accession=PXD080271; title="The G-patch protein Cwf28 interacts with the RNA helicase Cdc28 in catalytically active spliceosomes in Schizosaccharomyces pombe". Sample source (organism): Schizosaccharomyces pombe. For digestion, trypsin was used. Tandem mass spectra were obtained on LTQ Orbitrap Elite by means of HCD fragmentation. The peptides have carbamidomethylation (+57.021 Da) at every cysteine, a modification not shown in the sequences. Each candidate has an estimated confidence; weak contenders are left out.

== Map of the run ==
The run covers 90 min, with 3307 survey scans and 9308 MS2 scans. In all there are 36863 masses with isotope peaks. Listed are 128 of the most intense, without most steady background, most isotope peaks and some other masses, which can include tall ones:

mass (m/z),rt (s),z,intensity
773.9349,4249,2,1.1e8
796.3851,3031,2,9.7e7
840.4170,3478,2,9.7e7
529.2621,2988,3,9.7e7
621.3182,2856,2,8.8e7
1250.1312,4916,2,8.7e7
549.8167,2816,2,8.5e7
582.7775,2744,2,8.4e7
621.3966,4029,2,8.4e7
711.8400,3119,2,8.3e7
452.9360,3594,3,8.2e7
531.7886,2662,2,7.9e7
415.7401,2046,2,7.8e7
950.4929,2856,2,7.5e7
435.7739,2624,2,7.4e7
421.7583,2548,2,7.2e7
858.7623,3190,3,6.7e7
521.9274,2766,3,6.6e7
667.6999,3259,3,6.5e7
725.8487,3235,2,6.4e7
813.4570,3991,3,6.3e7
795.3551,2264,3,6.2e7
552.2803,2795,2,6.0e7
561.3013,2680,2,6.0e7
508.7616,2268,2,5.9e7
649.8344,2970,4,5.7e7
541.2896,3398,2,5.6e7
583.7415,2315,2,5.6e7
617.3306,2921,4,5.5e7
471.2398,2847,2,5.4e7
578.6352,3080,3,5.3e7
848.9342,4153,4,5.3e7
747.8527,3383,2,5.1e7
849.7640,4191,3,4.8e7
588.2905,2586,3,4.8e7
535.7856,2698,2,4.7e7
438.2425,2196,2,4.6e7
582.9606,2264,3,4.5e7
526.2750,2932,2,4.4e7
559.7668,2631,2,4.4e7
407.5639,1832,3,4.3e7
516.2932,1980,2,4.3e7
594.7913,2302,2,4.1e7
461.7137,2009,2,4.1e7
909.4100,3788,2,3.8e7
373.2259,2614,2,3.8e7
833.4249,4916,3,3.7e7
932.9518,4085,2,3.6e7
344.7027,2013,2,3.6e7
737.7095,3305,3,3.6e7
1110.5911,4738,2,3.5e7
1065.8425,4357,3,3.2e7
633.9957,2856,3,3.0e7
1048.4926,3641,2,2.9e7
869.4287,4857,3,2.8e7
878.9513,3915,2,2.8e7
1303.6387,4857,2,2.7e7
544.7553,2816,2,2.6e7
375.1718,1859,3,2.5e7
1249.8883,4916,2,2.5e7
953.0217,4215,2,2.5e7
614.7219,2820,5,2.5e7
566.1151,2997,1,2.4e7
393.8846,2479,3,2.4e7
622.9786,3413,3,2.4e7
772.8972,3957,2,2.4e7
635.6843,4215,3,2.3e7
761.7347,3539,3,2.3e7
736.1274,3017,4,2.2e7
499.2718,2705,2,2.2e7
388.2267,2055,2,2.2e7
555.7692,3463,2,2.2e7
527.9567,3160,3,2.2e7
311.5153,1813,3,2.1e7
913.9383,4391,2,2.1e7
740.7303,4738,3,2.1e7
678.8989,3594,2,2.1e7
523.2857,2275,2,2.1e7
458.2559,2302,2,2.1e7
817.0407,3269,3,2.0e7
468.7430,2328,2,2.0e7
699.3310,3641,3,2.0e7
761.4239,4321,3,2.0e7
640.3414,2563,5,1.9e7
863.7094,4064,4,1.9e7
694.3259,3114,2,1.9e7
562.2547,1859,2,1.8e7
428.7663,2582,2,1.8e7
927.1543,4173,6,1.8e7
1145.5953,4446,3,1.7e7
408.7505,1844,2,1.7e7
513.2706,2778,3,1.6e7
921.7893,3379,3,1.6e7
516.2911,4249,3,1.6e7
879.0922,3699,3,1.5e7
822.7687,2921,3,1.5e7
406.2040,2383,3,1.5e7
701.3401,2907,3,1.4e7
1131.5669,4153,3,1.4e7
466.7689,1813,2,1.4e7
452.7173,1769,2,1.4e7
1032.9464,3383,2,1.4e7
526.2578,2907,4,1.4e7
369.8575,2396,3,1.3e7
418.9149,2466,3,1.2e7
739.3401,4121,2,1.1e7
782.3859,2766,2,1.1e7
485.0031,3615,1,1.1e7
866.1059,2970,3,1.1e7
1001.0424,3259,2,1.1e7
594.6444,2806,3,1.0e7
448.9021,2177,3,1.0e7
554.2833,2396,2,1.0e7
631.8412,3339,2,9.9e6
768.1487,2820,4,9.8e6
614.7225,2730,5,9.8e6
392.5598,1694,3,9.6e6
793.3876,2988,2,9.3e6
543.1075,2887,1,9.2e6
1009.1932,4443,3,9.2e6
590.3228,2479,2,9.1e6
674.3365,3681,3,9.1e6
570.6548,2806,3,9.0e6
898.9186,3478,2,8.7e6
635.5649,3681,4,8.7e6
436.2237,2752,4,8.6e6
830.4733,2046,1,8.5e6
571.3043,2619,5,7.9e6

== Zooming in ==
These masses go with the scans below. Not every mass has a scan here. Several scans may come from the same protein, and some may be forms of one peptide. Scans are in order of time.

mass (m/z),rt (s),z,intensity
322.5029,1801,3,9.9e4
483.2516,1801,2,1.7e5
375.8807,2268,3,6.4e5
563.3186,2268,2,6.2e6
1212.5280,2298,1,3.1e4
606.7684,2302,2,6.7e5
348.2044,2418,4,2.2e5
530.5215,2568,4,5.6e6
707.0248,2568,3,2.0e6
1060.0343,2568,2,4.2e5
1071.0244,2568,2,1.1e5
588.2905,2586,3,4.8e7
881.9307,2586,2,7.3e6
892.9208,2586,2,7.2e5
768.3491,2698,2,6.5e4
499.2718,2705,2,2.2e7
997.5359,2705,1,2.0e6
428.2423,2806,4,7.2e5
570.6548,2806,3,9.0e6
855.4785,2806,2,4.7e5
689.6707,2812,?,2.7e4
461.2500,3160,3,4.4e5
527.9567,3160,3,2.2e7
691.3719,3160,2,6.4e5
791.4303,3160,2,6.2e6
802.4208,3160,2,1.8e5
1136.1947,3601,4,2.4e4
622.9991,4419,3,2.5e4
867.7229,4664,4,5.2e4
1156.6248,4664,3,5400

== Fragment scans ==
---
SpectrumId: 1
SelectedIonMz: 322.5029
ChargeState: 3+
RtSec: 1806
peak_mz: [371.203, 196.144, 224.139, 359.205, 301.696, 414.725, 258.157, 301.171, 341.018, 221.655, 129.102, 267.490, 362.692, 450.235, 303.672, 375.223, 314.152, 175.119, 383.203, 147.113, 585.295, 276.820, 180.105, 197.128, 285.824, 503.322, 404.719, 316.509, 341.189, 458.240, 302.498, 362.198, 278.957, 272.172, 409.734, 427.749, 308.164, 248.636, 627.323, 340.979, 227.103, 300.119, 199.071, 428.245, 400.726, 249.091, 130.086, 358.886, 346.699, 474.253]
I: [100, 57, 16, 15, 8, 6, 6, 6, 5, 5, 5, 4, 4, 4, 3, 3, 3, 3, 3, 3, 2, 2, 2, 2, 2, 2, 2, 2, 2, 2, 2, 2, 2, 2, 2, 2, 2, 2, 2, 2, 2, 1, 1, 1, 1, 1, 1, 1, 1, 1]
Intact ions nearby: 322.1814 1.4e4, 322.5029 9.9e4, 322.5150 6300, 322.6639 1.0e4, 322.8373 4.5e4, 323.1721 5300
ID: M[Oxidation]TDVKVEK, 90%
From: Pre-mRNA-splicing factor ATP-dependent RNA helicase-like protein cdc28 (cdc28, Q10752)
Assigned peaks: 129.102: y1-H2O, 130.086: y1-NH3, 147.113: y1, 249.091: b2, 300.119: b3-CH4SO, 301.171: precursor-CH4SO^3, 301.696: y5^2, 359.205: y6^2, 375.223: y3, 400.726: y7-H2O^2, 409.734: y7^2, 503.322: y4

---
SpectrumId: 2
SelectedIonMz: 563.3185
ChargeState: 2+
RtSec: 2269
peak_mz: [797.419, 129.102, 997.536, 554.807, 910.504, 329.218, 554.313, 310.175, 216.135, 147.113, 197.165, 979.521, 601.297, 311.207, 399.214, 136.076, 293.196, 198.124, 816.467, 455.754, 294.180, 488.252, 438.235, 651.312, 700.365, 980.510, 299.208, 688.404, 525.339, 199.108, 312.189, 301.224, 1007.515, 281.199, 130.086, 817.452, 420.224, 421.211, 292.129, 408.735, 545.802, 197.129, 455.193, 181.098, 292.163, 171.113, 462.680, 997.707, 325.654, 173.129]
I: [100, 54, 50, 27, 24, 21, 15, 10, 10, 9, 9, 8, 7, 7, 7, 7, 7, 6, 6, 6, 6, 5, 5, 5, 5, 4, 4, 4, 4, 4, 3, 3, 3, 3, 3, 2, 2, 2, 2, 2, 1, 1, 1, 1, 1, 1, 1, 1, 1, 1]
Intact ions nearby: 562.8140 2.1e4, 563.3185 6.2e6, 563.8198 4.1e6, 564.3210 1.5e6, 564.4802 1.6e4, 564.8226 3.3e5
ID: KSLPVYQYK, 99%
From: Pre-mRNA-splicing factor ATP-dependent RNA helicase-like protein cdc28 (cdc28, Q10752)
Assigned peaks: 129.102: y1-H2O, 130.086: y1-NH3, 136.076: immonium Y, 147.113: y1, 197.129: internal PV, 198.124: b2-H2O, 199.108: b2-NH3, 216.135: b2, 292.129: internal YQ, 292.163: y2-H2O, 301.224: a3, 310.175: y2, 311.207: b3-H2O, 312.189: b3-NH3, 329.218: b3, 399.214: y6^2, 408.735: b7^2, 420.224: y3-H2O, 421.211: y3-NH3, 438.235: y3, 455.193: internal YQY, 455.754: y7^2, 488.252: internal PVYQ, 525.339: b5, 554.313: precursor-H2O^2, 554.807: precursor-NH3^2, 601.297: y4, 651.312: internal PVYQY, 688.404: b6, 700.365: y5, 797.419: y6, 816.467: b7, 910.504: y7, 979.521: b8, 980.510: y8-NH3, 997.536: y8

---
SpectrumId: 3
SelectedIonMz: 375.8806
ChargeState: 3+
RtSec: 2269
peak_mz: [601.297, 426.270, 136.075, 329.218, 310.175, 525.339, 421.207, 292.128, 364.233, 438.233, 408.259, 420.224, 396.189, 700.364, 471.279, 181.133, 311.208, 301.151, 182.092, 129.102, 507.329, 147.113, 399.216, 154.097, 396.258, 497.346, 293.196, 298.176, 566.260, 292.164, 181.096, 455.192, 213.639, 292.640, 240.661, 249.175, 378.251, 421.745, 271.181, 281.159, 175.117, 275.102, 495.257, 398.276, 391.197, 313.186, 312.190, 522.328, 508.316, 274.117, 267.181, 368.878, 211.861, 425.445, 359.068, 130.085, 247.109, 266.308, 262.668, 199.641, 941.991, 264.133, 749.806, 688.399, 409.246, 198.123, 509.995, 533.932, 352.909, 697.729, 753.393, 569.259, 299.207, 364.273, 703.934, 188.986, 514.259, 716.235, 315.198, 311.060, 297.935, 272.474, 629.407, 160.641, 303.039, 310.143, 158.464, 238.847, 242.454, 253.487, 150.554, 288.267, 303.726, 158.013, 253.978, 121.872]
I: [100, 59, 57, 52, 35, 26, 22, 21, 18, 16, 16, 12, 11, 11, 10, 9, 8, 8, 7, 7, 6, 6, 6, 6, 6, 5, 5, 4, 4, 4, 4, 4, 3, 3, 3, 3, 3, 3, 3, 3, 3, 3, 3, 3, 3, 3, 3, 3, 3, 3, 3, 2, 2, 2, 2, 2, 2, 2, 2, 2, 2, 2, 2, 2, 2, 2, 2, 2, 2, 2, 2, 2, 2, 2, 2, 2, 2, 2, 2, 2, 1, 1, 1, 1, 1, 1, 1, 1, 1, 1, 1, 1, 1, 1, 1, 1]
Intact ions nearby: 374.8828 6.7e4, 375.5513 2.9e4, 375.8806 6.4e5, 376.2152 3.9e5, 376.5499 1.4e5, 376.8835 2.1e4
Same neutral mass as scan 2, in a different charge state and at about the same time. The peaks in common include that scan's b5, b6, y1, y2, y3, y4, y5 and y6^2.
ID: KSLPVYQYK, 99%
From: Pre-mRNA-splicing factor ATP-dependent RNA helicase-like protein cdc28 (cdc28, Q10752)
Assigned peaks: 129.102: y1-H2O, 130.085: y1-NH3, 136.075: immonium Y, 147.113: y1, 198.123: b2-H2O, 213.639: b4^2, 264.133: internal YQ-CO, 292.128: internal YQ, 292.164: y2-H2O, 292.640: y4-NH3^2, 298.176: internal SLP, 301.151: y4^2, 310.175: y2, 311.208: b3-H2O, 312.190: b3-NH3, 329.218: b3, 391.197: internal VYQ, 398.276: a4, 399.216: y6^2, 408.259: b4-H2O, 409.246: b4-NH3, 420.224: y3-H2O, 421.207: y3-NH3, 426.270: b4, 438.233: y3, 455.192: internal YQY, 497.346: a5, 507.329: b5-H2O, 508.316: b5-NH3, 525.339: b5, 601.297: y4, 688.399: b6, 700.364: y5

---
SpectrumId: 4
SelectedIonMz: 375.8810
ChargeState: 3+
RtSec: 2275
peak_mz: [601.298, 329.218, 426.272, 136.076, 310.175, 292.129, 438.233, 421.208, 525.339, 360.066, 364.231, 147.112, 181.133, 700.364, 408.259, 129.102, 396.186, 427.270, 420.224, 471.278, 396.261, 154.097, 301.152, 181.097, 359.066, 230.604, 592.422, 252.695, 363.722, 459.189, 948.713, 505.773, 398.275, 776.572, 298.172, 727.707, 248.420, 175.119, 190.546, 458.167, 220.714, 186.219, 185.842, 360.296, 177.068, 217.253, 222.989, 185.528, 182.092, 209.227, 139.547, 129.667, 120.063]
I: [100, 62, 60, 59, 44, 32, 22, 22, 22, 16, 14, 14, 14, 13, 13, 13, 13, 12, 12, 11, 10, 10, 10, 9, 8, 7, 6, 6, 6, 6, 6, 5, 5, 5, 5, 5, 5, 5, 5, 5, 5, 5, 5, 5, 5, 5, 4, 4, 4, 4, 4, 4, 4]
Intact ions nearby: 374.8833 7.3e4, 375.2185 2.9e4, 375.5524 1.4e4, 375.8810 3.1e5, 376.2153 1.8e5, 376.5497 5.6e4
Same precursor as scan 3 and at about the same time. Recurring here: that scan's b4, b5, y1, y2, y3, y4, y4^2 and y5.
ID: KSLPVYQYK, 99%
From: Pre-mRNA-splicing factor ATP-dependent RNA helicase-like protein cdc28 (cdc28, Q10752)
Assigned peaks: 129.102: y1-H2O, 136.076: immonium Y, 147.112: y1, 292.129: internal YQ, 301.152: y4^2, 310.175: y2, 329.218: b3, 398.275: a4, 408.259: b4-H2O, 420.224: y3-H2O, 421.208: y3-NH3, 426.272: b4, 438.233: y3, 525.339: b5, 601.298: y4, 700.364: y5

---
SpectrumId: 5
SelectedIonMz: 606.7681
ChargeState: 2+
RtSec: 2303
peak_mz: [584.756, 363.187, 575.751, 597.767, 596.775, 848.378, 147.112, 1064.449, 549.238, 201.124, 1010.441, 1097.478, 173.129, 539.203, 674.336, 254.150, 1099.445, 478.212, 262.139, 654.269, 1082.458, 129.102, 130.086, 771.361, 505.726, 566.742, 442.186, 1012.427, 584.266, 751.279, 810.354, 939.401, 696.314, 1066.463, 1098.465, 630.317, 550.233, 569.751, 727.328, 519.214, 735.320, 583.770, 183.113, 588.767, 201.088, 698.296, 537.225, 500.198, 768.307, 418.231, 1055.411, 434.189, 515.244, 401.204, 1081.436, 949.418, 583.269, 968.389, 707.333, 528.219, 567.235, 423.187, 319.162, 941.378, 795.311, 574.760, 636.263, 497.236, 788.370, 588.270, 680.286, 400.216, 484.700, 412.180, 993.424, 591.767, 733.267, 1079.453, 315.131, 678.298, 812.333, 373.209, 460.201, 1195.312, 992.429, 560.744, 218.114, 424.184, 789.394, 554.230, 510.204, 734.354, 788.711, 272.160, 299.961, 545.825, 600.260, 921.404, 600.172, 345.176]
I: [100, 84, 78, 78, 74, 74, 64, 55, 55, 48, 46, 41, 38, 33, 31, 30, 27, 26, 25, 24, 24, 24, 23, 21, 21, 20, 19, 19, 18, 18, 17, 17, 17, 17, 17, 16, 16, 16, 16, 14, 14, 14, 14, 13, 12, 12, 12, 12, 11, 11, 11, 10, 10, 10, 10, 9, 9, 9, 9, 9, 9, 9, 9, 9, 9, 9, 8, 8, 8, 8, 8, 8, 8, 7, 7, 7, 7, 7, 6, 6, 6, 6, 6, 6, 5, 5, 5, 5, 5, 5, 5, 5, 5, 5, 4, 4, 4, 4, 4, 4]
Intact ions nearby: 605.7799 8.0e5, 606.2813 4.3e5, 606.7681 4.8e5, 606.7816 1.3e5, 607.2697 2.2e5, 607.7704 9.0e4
ID: LSAENPVDTDK with an aluminium ion in place of three protons (+23.958 Da) (unlocalised), 90%
From: Pre-mRNA-splicing factor ATP-dependent RNA helicase-like protein cdc28 (cdc28, Q10752)
Assigned peaks: 129.102: y1-H2O, 130.086: y1-NH3, 147.112: y1, 173.129: a2, 183.113: b2-H2O, 201.124: b2, 254.150: b3-H2O, 262.139: y2, 272.160: b3, 345.176: y3-H2O, 363.187: y3, 460.201: y4-H2O, 478.212: y4, 539.203: b5, 550.233: y10^2, 597.767: precursor-H2O^2, 636.263: b6, 674.336: y6, 707.333: a7, 735.320: b7, 771.361: y7-NH3, 788.370: y7, 941.378: y8, 1012.427: y9, 1081.436: y10-H2O, 1099.445: y10

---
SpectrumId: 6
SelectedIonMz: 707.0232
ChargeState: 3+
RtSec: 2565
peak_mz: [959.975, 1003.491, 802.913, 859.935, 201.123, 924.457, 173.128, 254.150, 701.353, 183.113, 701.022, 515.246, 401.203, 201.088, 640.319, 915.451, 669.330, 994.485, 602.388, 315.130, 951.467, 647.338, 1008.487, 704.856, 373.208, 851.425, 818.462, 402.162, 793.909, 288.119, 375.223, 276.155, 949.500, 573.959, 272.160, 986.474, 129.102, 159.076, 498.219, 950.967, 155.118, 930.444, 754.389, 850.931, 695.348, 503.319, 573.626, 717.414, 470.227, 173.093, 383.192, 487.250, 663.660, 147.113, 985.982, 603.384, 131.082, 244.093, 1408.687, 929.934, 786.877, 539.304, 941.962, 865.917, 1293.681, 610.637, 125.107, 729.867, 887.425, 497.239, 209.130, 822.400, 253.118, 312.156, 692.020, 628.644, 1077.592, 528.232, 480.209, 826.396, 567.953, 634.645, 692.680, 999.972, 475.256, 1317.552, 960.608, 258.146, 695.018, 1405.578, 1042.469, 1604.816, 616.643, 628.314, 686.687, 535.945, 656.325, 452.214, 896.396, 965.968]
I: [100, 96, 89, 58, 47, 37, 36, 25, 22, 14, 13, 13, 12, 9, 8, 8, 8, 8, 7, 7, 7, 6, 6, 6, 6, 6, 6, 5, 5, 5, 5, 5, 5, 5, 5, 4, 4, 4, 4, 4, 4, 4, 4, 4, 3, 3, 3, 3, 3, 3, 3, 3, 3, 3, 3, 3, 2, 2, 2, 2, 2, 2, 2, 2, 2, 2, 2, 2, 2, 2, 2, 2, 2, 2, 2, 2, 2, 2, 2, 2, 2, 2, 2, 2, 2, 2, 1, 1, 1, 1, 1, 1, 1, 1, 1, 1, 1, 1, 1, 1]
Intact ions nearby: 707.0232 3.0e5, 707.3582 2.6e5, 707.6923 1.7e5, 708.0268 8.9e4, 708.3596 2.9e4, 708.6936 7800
Compared with scan 5, this peptide measures about 906.53 Da heavier. Recurring here: that scan's b2, b3 and y1. Moved by the same mass, divided by the ion's charge: that scan's y10^2 to 1003.491 (y18^2 here).
ID: LSAENPVDTDKMTDVKVEK, 99%
From: Pre-mRNA-splicing factor ATP-dependent RNA helicase-like protein cdc28 (cdc28, Q10752)
Assigned peaks: 129.102: y1-H2O, 131.082: internal SA-CO, 147.113: y1, 159.076: internal SA, 173.093: internal AE-CO, 173.128: a2, 183.113: b2-H2O, 201.088: internal AE, 201.123: b2, 244.093: internal EN, 254.150: b3-H2O, 258.146: y2-H2O, 272.160: b3, 276.155: y2, 288.119: internal SAE, 312.156: internal PVD, 315.130: internal AEN, 373.208: a4, 375.223: y3, 383.192: b4-H2O, 401.203: b4, 402.162: internal SAEN, 475.256: y8^2, 487.250: a5, 497.239: b5-H2O, 498.219: b5-NH3, 503.319: y4, 515.246: b5, 528.232: internal PVDTD, 539.304: y9^2, 602.388: y5, 616.643: y16^3, 640.319: y17^3, 647.338: y11^2, 656.325: internal PVDTDK, 669.330: y18^3, 701.022: precursor-H2O^3, 701.353: precursor-NH3^3, 704.856: y12^2, 717.414: y6, 754.389: y13^2, 793.909: y14-H2O^2, 802.913: y14^2, 818.462: y7, 826.396: b8, 850.931: y15-H2O^2, 851.425: y15-NH3^2, 859.935: y15^2, 915.451: y16-H2O^2, 924.457: y16^2, 949.500: y8, 950.967: y17-H2O^2, 951.467: y17-NH3^2, 959.975: y17^2, 994.485: y18-H2O^2, 1003.491: y18^2, 1042.469: b10, 1077.592: y9, 1293.681: y11, 1408.687: y12, 1604.816: y14

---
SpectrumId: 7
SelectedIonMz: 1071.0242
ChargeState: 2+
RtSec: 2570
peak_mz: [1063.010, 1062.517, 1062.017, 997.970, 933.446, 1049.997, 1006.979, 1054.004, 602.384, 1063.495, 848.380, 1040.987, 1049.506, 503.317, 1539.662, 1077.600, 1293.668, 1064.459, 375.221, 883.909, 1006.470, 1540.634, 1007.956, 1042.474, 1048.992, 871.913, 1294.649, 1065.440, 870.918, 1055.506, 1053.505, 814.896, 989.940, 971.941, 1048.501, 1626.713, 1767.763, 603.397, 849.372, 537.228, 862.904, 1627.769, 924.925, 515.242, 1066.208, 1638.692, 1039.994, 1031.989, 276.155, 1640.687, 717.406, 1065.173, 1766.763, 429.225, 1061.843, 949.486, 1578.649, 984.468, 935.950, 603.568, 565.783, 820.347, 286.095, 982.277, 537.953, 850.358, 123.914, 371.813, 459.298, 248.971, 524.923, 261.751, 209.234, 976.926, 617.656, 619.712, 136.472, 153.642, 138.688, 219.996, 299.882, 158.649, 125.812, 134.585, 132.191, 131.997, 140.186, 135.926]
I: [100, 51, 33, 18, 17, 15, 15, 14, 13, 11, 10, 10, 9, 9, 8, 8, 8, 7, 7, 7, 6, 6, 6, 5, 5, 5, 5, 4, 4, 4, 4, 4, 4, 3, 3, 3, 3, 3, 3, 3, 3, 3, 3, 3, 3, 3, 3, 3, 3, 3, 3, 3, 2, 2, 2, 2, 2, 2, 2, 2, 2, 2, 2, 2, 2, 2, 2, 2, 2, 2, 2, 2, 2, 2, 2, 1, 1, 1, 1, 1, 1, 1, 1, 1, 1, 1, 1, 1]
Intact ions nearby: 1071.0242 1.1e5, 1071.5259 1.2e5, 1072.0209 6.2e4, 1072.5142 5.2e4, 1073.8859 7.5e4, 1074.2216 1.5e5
Relative to scan 6, the neutral mass is about 21.99 Da heavier. The peaks in common include scan 6's y2, y3, y4, y5, y6, y8, y9 and y11. Shifted by that mass: that scan's b5 to 537.228, b8 to 848.380, b10 to 1064.459.
ID: LSAENPVDTDKMTDVKVEK with a sodium ion in place of a proton (+21.982 Da); the site is not settled, 90%
From: Pre-mRNA-splicing factor ATP-dependent RNA helicase-like protein cdc28 (cdc28, Q10752)
Assigned peaks: 276.155: y2, 375.221: y3, 503.317: y4, 537.228: b5, 602.384: y5, 717.406: y6, 848.380: b8, 883.909: b16^2, 924.925: b17-NH3^2, 933.446: b17^2, 949.486: y8, 997.970: b18^2, 1062.017: precursor-H2O^2, 1062.517: precursor-NH3^2, 1063.010: precursor-NH3^2 isotope, 1064.459: b10, 1077.600: y9, 1293.668: y11, 1539.662: b14

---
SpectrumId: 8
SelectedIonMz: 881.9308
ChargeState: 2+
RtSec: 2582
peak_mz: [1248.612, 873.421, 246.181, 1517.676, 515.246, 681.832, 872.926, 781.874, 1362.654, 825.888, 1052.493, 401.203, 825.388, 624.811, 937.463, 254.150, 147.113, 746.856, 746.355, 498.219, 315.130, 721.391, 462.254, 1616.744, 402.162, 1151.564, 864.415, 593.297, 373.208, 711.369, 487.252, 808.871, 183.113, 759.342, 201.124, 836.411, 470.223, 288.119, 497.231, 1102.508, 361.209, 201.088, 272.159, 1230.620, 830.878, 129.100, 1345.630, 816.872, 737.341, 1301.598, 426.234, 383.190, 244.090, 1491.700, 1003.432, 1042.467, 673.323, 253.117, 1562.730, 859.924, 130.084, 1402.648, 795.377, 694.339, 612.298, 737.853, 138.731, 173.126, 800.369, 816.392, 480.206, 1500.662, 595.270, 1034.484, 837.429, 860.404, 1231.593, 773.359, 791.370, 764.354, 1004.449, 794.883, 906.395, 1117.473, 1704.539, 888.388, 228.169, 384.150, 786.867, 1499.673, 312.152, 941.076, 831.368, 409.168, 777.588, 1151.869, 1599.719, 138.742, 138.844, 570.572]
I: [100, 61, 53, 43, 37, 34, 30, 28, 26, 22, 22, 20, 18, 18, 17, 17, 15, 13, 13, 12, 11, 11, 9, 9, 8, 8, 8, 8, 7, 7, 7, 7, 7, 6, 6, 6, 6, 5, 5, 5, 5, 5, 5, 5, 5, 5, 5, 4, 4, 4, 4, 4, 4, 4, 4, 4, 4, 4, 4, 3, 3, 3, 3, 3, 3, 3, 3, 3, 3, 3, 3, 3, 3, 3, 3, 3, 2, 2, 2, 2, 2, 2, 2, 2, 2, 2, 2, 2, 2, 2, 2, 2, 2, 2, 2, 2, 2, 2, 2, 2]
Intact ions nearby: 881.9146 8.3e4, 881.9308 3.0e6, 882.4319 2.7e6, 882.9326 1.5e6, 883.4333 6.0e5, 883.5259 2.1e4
Relative to scan 6, this peptide measures about 356.20 Da lighter. The peaks in common include that scan's b2, b3, b4, b5, b10 and y1. Moved by the same mass: scan 6's y5 to 246.181 (y2 here), y6 to 361.209 (y3 here), y7 to 462.254 (y4 here), y8 to 593.297 (y5 here), y9 to 721.391 (y6 here).
ID: LSAENPVDTDKMTDVK, 99%
From: Pre-mRNA-splicing factor ATP-dependent RNA helicase-like protein cdc28 (cdc28, Q10752)
Assigned peaks: 130.084: y1-NH3, 147.113: y1, 173.126: a2, 183.113: b2-H2O, 201.088: internal AE, 201.124: b2, 228.169: y2-H2O, 244.090: internal EN, 246.181: y2, 254.150: b3-H2O, 272.159: b3, 288.119: internal SAE, 315.130: internal AEN, 361.209: y3, 373.208: a4, 383.190: b4-H2O, 401.203: b4, 402.162: internal SAEN, 462.254: y4, 487.252: a5, 497.231: b5-H2O, 498.219: b5-NH3, 515.246: b5, 593.297: y5, 595.270: b6-NH3, 612.298: b6, 624.811: y11^2, 673.323: y12-NH3^2, 681.832: y12^2, 694.339: b7-NH3, 711.369: b7, 721.391: y6, 737.341: y13-H2O^2, 746.355: y13^2, 746.856: y13^2 isotope, 759.342: b14^2, 773.359: y14-NH3^2, 781.874: y14^2, 800.369: b15-NH3^2, 808.871: b15^2, 816.392: y15-H2O^2, 816.872: y15-NH3^2, 825.388: y15^2, 825.888: y15^2 isotope, 836.411: y7, 872.926: precursor-H2O^2, 873.421: precursor-NH3^2, 937.463: y8, 1034.484: y9-H2O, 1042.467: b10, 1052.493: y9, 1151.564: y10, 1231.593: y11-NH3, 1248.612: y11, 1301.598: b12, 1345.630: y12-NH3, 1362.654: y12, 1402.648: b13, 1491.700: y13, 1499.673: b14-H2O, 1500.662: b14-NH3, 1517.676: b14, 1562.730: y14, 1599.719: b15-NH3, 1616.744: b15

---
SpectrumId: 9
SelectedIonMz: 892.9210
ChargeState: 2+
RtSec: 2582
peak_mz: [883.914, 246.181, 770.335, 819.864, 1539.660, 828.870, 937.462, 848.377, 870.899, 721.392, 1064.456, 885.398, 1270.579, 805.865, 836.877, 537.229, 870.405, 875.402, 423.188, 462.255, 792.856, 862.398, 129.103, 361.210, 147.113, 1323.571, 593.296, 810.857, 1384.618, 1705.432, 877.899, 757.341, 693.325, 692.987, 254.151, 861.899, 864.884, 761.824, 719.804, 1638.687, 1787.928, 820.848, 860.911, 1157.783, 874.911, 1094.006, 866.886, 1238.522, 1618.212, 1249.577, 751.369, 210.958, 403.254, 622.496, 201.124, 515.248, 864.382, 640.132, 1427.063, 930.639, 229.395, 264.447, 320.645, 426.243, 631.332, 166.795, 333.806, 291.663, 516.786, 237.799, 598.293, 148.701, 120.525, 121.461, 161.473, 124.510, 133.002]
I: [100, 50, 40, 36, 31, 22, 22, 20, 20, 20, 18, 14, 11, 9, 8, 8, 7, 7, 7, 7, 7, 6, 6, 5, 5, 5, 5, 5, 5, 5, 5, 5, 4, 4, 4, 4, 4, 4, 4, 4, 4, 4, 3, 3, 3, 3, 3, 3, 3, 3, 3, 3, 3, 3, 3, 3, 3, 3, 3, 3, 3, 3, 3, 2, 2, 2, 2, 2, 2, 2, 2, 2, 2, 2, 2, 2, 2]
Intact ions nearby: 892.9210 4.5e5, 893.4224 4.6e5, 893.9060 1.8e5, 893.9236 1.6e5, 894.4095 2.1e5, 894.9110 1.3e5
Against scan 8, this peptide measures about 21.98 Da heavier. Shared peaks include that scan's b5, y1, y2, y3, y4, y5, y6 and y8. Shifted by that mass, divided by the ion's charge: that scan's b10 to 1064.456, b12 to 1323.571, b14 to 1539.660, b14^2 to 770.335, b15^2 to 819.864.
ID: LSAENPVDTDKMTDVK with a sodium ion in place of a proton (+21.982 Da) (unlocalised), 90%
From: Pre-mRNA-splicing factor ATP-dependent RNA helicase-like protein cdc28 (cdc28, Q10752)
Assigned peaks: 129.103: y1-H2O, 147.113: y1, 201.124: b2, 246.181: y2, 254.151: b3-H2O, 361.210: y3, 462.255: y4, 515.248: b5, 593.296: y5, 721.392: y6, 757.341: y13^2, 761.824: b14-NH3^2, 770.335: b14^2, 792.856: y14^2, 810.857: b15-H2O^2, 819.864: b15^2, 848.377: b8, 883.914: precursor-H2O^2, 937.462: y8, 1064.456: b10, 1270.579: y11, 1323.571: b12, 1384.618: y12, 1539.660: b14

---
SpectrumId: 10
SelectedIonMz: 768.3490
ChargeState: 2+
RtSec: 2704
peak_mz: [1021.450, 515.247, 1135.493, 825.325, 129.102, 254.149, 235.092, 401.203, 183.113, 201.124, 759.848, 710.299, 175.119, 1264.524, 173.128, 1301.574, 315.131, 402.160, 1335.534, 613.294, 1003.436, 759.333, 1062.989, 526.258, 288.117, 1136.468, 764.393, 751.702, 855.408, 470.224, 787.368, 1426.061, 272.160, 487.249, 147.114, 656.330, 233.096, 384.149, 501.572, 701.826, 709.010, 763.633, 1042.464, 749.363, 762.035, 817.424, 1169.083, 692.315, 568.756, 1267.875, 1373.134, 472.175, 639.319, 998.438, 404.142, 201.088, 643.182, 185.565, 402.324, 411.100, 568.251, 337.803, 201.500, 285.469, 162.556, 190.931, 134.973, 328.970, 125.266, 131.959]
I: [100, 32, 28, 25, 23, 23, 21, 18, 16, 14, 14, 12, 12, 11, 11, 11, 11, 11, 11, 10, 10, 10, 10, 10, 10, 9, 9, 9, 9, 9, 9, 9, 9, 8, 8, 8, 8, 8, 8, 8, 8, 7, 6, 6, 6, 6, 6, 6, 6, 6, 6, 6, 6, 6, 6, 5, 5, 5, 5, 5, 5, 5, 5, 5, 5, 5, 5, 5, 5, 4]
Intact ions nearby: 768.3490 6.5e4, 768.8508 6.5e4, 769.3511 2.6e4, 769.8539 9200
Relative to scan 8, this peptide measures about 227.16 Da lighter. The peaks in common include scan 8's b2, b3, b4, b5 and b10. Moved by the same mass: scan 8's y4 to 235.092 (y2 here), y8 to 710.299 (y6 here), y9 to 825.325 (y7 here), y11 to 1021.450 (y9 here), y12 to 1135.493 (y10 here).
ID: LSAENPVDTDKMTD, 99%
From: Pre-mRNA-splicing factor ATP-dependent RNA helicase-like protein cdc28 (cdc28, Q10752)
Assigned peaks: 173.128: a2, 183.113: b2-H2O, 201.088: internal AE, 201.124: b2, 233.096: internal MT, 235.092: y2, 254.149: b3-H2O, 272.160: b3, 288.117: internal SAE, 315.131: internal AEN, 401.203: b4, 402.160: internal SAEN, 487.249: a5, 515.247: b5, 568.251: y10^2, 568.756: y10^2 isotope, 701.826: b13^2, 710.299: y6, 759.333: precursor-H2O^2, 825.325: y7, 1003.436: y9-H2O, 1021.450: y9, 1042.464: b10, 1135.493: y10, 1264.524: y11

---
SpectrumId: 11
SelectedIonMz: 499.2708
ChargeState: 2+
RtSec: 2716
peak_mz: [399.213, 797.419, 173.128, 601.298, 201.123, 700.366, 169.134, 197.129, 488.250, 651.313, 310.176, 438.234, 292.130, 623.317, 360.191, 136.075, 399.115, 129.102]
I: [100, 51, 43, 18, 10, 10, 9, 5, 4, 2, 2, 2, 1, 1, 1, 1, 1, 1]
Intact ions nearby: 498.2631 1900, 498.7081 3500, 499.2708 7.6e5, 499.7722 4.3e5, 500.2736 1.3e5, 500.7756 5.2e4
Relative to scan 3, the neutral mass is about 128.09 Da lighter. Recurring here: scan 3's y2, y3, y4, y5 and y6^2. Moved by the same mass: scan 3's b3 to 201.123 (b2 here).
ID: SLPVYQYK, 99%
From: Pre-mRNA-splicing factor ATP-dependent RNA helicase-like protein cdc28 (cdc28, Q10752)
Assigned peaks: 129.102: y1-H2O, 136.075: immonium Y, 169.134: internal PV-CO, 173.128: a2, 197.129: internal PV, 201.123: b2, 292.130: internal YQ, 310.176: y2, 360.191: internal PVY, 399.213: y6^2, 438.234: y3, 488.250: internal PVYQ, 601.298: y4, 651.313: internal PVYQY, 700.366: y5, 797.419: y6

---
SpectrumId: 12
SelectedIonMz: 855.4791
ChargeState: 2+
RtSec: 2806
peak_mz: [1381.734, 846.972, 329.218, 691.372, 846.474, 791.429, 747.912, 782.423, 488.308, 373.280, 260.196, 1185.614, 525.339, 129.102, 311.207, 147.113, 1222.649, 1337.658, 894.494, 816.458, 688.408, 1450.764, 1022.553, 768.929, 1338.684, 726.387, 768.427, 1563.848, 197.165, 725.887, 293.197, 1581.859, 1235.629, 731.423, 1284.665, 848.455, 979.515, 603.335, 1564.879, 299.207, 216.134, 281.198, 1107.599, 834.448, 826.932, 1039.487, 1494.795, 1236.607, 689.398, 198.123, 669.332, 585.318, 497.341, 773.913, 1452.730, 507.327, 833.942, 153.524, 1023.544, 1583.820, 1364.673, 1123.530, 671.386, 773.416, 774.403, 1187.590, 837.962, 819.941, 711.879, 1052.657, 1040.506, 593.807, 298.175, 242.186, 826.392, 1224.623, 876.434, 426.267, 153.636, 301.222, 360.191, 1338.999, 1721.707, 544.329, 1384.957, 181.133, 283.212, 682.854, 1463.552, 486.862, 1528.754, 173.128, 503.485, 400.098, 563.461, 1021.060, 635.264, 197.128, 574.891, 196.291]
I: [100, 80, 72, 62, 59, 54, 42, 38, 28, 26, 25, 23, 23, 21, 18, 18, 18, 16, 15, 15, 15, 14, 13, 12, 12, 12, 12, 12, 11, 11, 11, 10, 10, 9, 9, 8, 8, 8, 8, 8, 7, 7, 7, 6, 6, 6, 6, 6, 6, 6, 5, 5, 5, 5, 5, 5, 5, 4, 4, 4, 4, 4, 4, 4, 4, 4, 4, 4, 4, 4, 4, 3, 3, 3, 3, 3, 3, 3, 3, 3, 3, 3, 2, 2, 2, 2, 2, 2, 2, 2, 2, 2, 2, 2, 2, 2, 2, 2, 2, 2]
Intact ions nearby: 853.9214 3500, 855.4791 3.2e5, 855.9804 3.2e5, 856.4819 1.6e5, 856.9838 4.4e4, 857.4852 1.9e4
Compared with scan 2, the neutral mass is about 584.32 Da heavier. Shared peaks include that scan's b2, b3, b5, b6, b7, b8 and y1. Moved by the same mass: that scan's y2 to 894.494 (y7 here), y3 to 1022.553 (y8 here), y4 to 1185.614 (y9 here), y5 to 1284.665 (y10 here), y6 to 1381.734 (y11 here).
ID: KSLPVYQYKDDLLK, 99%
From: Pre-mRNA-splicing factor ATP-dependent RNA helicase-like protein cdc28 (cdc28, Q10752)
Assigned peaks: 129.102: y1-H2O, 147.113: y1, 197.128: internal PV, 198.123: b2-H2O, 216.134: b2, 242.186: y2-H2O, 260.196: y2, 298.175: internal SLP, 301.222: a3, 311.207: b3-H2O, 329.218: b3, 360.191: internal PVY, 373.280: y3, 426.267: b4, 488.308: y4, 497.341: a5, 507.327: b5-H2O, 525.339: b5, 585.318: y5-H2O, 603.335: y5, 669.332: b11^2, 671.386: b6-NH3, 682.854: y11-NH3^2, 688.408: b6, 691.372: y11^2, 725.887: b12^2, 726.387: b12^2 isotope, 731.423: y6, 747.912: y12^2, 773.416: b13-H2O^2, 773.913: b13-NH3^2, 782.423: b13^2, 791.429: y13^2, 816.458: b7, 846.474: precursor-H2O^2, 846.972: precursor-NH3^2, 894.494: y7, 979.515: b8, 1022.553: y8, 1185.614: y9, 1222.649: b10, 1284.665: y10, 1337.658: b11, 1381.734: y11, 1450.764: b12, 1563.848: b13, 1581.859: y13

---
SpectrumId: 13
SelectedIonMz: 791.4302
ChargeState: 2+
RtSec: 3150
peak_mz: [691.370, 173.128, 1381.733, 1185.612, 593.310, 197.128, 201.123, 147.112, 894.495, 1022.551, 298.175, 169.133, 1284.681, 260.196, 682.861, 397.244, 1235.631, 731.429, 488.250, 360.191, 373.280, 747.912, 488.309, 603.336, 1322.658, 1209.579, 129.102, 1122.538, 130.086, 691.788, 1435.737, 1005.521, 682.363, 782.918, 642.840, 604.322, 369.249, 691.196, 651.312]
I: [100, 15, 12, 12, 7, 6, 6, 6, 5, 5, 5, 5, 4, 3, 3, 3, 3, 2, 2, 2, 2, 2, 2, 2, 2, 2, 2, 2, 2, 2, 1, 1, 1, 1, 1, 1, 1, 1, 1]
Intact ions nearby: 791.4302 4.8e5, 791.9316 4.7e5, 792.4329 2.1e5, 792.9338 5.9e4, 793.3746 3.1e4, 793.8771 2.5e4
Against scan 12, this peptide measures about 128.10 Da lighter. Recurring here: that scan's y6, y7, y8, y9, y10, y11, y11^2 and y12^2. Moved by the same mass: scan 12's b3 to 201.123 (b2 here), b4 to 298.175 (b3 here), b5 to 397.244 (b4 here), b11 to 1209.579 (b10 here), b12 to 1322.658 (b11 here).
ID: SLPVYQYKDDLLK, 99%
From: Pre-mRNA-splicing factor ATP-dependent RNA helicase-like protein cdc28 (cdc28, Q10752)
Assigned peaks: 129.102: y1-H2O, 130.086: y1-NH3, 147.112: y1, 169.133: internal PV-CO, 173.128: a2, 197.128: internal PV, 201.123: b2, 260.196: y2, 298.175: b3, 360.191: internal PVY, 369.249: a4, 373.280: y3, 397.244: b4, 488.250: internal PVYQ, 488.309: y4, 593.310: y9^2, 603.336: y5, 642.840: y10^2, 651.312: internal PVYQY, 682.363: y11-H2O^2, 682.861: y11-NH3^2, 691.370: y11^2, 731.429: y6, 747.912: y12^2, 782.918: precursor-NH3^2, 894.495: y7, 1005.521: y8-NH3, 1022.551: y8, 1185.612: y9, 1209.579: b10, 1284.681: y10, 1322.658: b11, 1381.733: y11, 1435.737: b12

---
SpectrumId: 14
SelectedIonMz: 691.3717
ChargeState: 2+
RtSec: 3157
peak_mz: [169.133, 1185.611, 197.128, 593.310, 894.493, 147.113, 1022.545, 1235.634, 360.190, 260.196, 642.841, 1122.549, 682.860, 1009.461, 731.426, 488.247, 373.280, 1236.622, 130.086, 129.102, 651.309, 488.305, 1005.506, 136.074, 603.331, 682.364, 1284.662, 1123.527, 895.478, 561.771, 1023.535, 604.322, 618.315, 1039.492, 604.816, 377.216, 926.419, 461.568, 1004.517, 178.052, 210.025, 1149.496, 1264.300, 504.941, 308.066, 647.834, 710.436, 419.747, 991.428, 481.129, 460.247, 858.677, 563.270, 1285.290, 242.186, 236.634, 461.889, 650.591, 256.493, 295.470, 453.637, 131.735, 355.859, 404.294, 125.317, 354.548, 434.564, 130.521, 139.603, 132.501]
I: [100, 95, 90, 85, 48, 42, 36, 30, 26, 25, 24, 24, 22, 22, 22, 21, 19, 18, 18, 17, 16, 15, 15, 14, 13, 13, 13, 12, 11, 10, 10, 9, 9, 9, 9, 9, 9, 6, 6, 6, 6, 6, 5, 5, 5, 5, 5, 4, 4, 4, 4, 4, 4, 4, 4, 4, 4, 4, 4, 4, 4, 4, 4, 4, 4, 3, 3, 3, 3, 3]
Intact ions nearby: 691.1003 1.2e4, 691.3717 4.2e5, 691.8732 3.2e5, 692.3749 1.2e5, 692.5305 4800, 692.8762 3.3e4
Relative to scan 13, this peptide measures about 200.12 Da lighter. The two peak together, so the shorter may have broken off the longer in the ion source. The peaks in common include that scan's y5, y6, y7, y8, y9, y9^2, y10 and y10^2. Shifted by that mass: that scan's b4 to 197.128 (b2 here), b10 to 1009.461 (b8 here), b11 to 1122.549 (b9 here), b12 to 1235.634 (b10 here).
ID: PVYQYKDDLLK, 99%
From: Pre-mRNA-splicing factor ATP-dependent RNA helicase-like protein cdc28 (cdc28, Q10752)
Assigned peaks: 129.102: y1-H2O, 130.086: y1-NH3, 136.074: immonium Y, 147.113: y1, 169.133: a2, 197.128: b2, 242.186: y2-H2O, 260.196: y2, 360.190: b3, 373.280: y3, 488.247: b4, 488.305: y4, 561.771: b9^2, 593.310: y9^2, 603.331: y5, 618.315: b10^2, 642.841: y10^2, 651.309: b5, 682.364: precursor-H2O^2, 682.860: precursor-NH3^2, 731.426: y6, 894.493: y7, 1005.506: y8-NH3, 1009.461: b8, 1022.545: y8, 1122.549: b9, 1185.611: y9, 1235.634: b10, 1284.662: y10

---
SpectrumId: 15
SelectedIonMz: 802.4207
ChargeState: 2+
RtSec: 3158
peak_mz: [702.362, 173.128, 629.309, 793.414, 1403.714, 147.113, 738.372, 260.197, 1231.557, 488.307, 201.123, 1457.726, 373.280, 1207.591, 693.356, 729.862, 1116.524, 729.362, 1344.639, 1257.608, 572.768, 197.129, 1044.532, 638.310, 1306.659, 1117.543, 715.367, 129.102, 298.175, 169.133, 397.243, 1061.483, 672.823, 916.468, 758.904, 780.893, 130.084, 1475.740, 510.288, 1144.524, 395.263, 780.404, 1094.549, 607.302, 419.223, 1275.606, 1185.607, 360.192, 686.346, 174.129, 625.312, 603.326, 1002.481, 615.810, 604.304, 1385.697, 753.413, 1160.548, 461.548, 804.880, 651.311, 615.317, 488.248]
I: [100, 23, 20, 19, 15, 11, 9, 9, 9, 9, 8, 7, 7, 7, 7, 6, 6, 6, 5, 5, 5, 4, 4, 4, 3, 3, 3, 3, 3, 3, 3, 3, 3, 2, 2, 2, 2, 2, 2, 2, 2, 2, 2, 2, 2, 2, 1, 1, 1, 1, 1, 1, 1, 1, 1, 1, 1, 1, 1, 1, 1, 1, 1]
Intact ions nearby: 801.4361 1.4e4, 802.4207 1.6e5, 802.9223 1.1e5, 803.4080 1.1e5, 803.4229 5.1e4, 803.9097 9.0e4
Relative to scan 13, this peptide measures about 21.98 Da heavier. Recurring here: that scan's b2, b3, b4, y1, y2, y3 and y4. Shifted by that mass: scan 13's b10 to 1231.557, b11 to 1344.639, b12 to 1457.726, y5 to 625.312, y6 to 753.413.
ID: SLPVYQYKDDLLK and a sodium ion in place of a proton (+21.982 Da), position not fixed by the fragments, 90%
From: Pre-mRNA-splicing factor ATP-dependent RNA helicase-like protein cdc28 (cdc28, Q10752)
Assigned peaks: 129.102: y1-H2O, 130.084: y1-NH3, 147.113: y1, 169.133: internal PV-CO, 173.128: a2, 174.129: a2 isotope, 197.129: internal PV, 201.123: b2, 260.197: y2, 298.175: b3, 360.192: internal PVY, 373.280: y3, 397.243: b4, 488.248: internal PVYQ, 488.307: y4, 604.304: y9^2, 607.302: y5-H2O, 625.312: y5, 651.311: internal PVYQY, 672.823: b11^2, 693.356: y11-H2O^2, 702.362: y11^2, 729.362: b12^2, 729.862: b12^2 isotope, 753.413: y6, 758.904: y12^2, 793.414: precursor-H2O^2, 916.468: y7, 1044.532: y8, 1116.524: b9, 1207.591: y9, 1231.557: b10, 1306.659: y10, 1344.639: b11, 1385.697: y11-H2O, 1403.714: y11, 1457.726: b12

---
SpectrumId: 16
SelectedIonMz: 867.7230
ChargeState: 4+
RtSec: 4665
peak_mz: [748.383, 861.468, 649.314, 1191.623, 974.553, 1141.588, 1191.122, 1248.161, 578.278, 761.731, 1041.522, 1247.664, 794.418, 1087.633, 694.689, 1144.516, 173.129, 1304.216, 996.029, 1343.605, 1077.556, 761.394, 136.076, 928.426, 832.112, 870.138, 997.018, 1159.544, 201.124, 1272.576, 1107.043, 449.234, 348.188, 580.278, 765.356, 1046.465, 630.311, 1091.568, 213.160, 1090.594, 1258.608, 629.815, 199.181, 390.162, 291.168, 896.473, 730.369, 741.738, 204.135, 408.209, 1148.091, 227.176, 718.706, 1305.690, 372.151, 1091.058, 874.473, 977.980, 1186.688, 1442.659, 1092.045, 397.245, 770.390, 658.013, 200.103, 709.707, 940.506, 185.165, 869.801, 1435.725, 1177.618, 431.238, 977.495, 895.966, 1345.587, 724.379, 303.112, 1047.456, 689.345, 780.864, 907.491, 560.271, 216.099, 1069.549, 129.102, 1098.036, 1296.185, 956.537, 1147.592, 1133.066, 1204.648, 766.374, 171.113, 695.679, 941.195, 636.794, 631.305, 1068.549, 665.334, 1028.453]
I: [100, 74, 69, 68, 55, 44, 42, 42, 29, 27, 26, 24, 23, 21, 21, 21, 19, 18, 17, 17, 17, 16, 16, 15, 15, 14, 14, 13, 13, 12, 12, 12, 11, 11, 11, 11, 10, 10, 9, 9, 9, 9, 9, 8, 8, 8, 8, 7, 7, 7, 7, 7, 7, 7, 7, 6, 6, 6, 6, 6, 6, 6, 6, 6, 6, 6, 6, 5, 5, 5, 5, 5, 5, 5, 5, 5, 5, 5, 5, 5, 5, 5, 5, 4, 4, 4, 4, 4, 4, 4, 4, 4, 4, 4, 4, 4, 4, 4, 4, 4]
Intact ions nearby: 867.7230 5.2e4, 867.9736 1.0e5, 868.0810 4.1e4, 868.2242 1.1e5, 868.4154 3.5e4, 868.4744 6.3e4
ID: SLPVYQYKDDLLKAINEYQVLLIVAETGSGK, 99%
From: Pre-mRNA-splicing factor ATP-dependent RNA helicase-like protein cdc28 (cdc28, Q10752)
Assigned peaks: 129.102: y1-H2O, 136.076: immonium Y, 171.113: internal VA, 173.129: a2, 185.165: internal VL-CO, 199.181: internal LL-CO, 201.124: b2, 204.135: y2, 213.160: internal VL, 227.176: internal LL, 291.168: y3, 348.188: y4, 397.245: b4, 431.238: y9^2, 449.234: y5, 560.271: y6-H2O, 578.278: y6, 631.305: y7-H2O, 649.314: y7, 718.706: b18^3, 730.369: y8-H2O, 748.383: y8, 761.394: b19^3, 761.731: b19^3 isotope, 794.418: b20^3, 832.112: b21^3, 861.468: y9, 869.801: b22^3, 870.138: b22^3 isotope, 874.473: b15^2, 907.491: b23^3, 956.537: y10-H2O, 974.553: y10, 996.029: b17^2, 1068.549: b18-H2O^2, 1077.556: b18^2, 1087.633: y11, 1133.066: b19-NH3^2, 1141.588: b19^2, 1186.688: y12, 1191.122: b20^2, 1191.623: b20^2 isotope, 1247.664: b21^2, 1248.161: b21^2 isotope, 1304.216: b22^2

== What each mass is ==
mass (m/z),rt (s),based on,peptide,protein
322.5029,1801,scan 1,M[Oxidation]TDVKVEK,cdc28
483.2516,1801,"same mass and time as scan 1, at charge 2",M[Oxidation]TDVKVEK,cdc28
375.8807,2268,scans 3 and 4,KSLPVYQYK,cdc28
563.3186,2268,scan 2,KSLPVYQYK,cdc28
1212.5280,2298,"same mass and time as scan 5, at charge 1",LSAENPVDTDK + an aluminium ion in place of three protons (+23.958 Da) (site open),cdc28
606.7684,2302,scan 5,LSAENPVDTDK with an aluminium ion in place of three protons (+23.958 Da) (unlocalised),cdc28
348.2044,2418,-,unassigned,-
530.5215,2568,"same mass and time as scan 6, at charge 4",LSAENPVDTDKMTDVKVEK,cdc28
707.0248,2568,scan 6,LSAENPVDTDKMTDVKVEK,cdc28
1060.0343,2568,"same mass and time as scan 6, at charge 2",LSAENPVDTDKMTDVKVEK,cdc28
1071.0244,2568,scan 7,LSAENPVDTDKMTDVKVEK with a sodium ion in place of a proton (+21.982 Da); the site is not settled,cdc28
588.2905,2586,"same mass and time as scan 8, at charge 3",LSAENPVDTDKMTDVK,cdc28
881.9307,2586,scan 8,LSAENPVDTDKMTDVK,cdc28
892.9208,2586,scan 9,"LSAENPVDTDKMTDVK and a sodium ion in place of a proton (+21.982 Da), position not fixed by the fragments",cdc28
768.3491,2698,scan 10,LSAENPVDTDKMTD,cdc28
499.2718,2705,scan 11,SLPVYQYK,cdc28
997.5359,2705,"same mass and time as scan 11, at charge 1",SLPVYQYK,cdc28
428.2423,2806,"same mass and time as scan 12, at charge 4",KSLPVYQYKDDLLK,cdc28
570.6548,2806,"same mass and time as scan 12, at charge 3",KSLPVYQYKDDLLK,cdc28
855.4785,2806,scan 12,KSLPVYQYKDDLLK,cdc28
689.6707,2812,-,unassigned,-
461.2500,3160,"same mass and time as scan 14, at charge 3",PVYQYKDDLLK,cdc28
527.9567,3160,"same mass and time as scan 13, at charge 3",SLPVYQYKDDLLK,cdc28
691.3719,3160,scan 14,PVYQYKDDLLK,cdc28
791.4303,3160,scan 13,SLPVYQYKDDLLK,cdc28
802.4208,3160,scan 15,SLPVYQYKDDLLK + a sodium ion in place of a proton (+21.982 Da) (site open),cdc28
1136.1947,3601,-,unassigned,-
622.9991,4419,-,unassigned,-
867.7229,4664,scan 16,SLPVYQYKDDLLKAINEYQVLLIVAETGSGK,cdc28
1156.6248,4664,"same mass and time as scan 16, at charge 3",SLPVYQYKDDLLKAINEYQVLLIVAETGSGK,cdc28

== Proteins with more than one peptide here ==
- Scans 1, 2, 3, 4, 5, 6, 7, 8, 9, 10, 11, 12, 13, 14, 15 and 16: 11 peptides of Pre-mRNA-splicing factor ATP-dependent RNA helicase-like protein cdc28 (cdc28, Q10752). These scans cover residues 391-409 and 416-447 of its 1055 residues.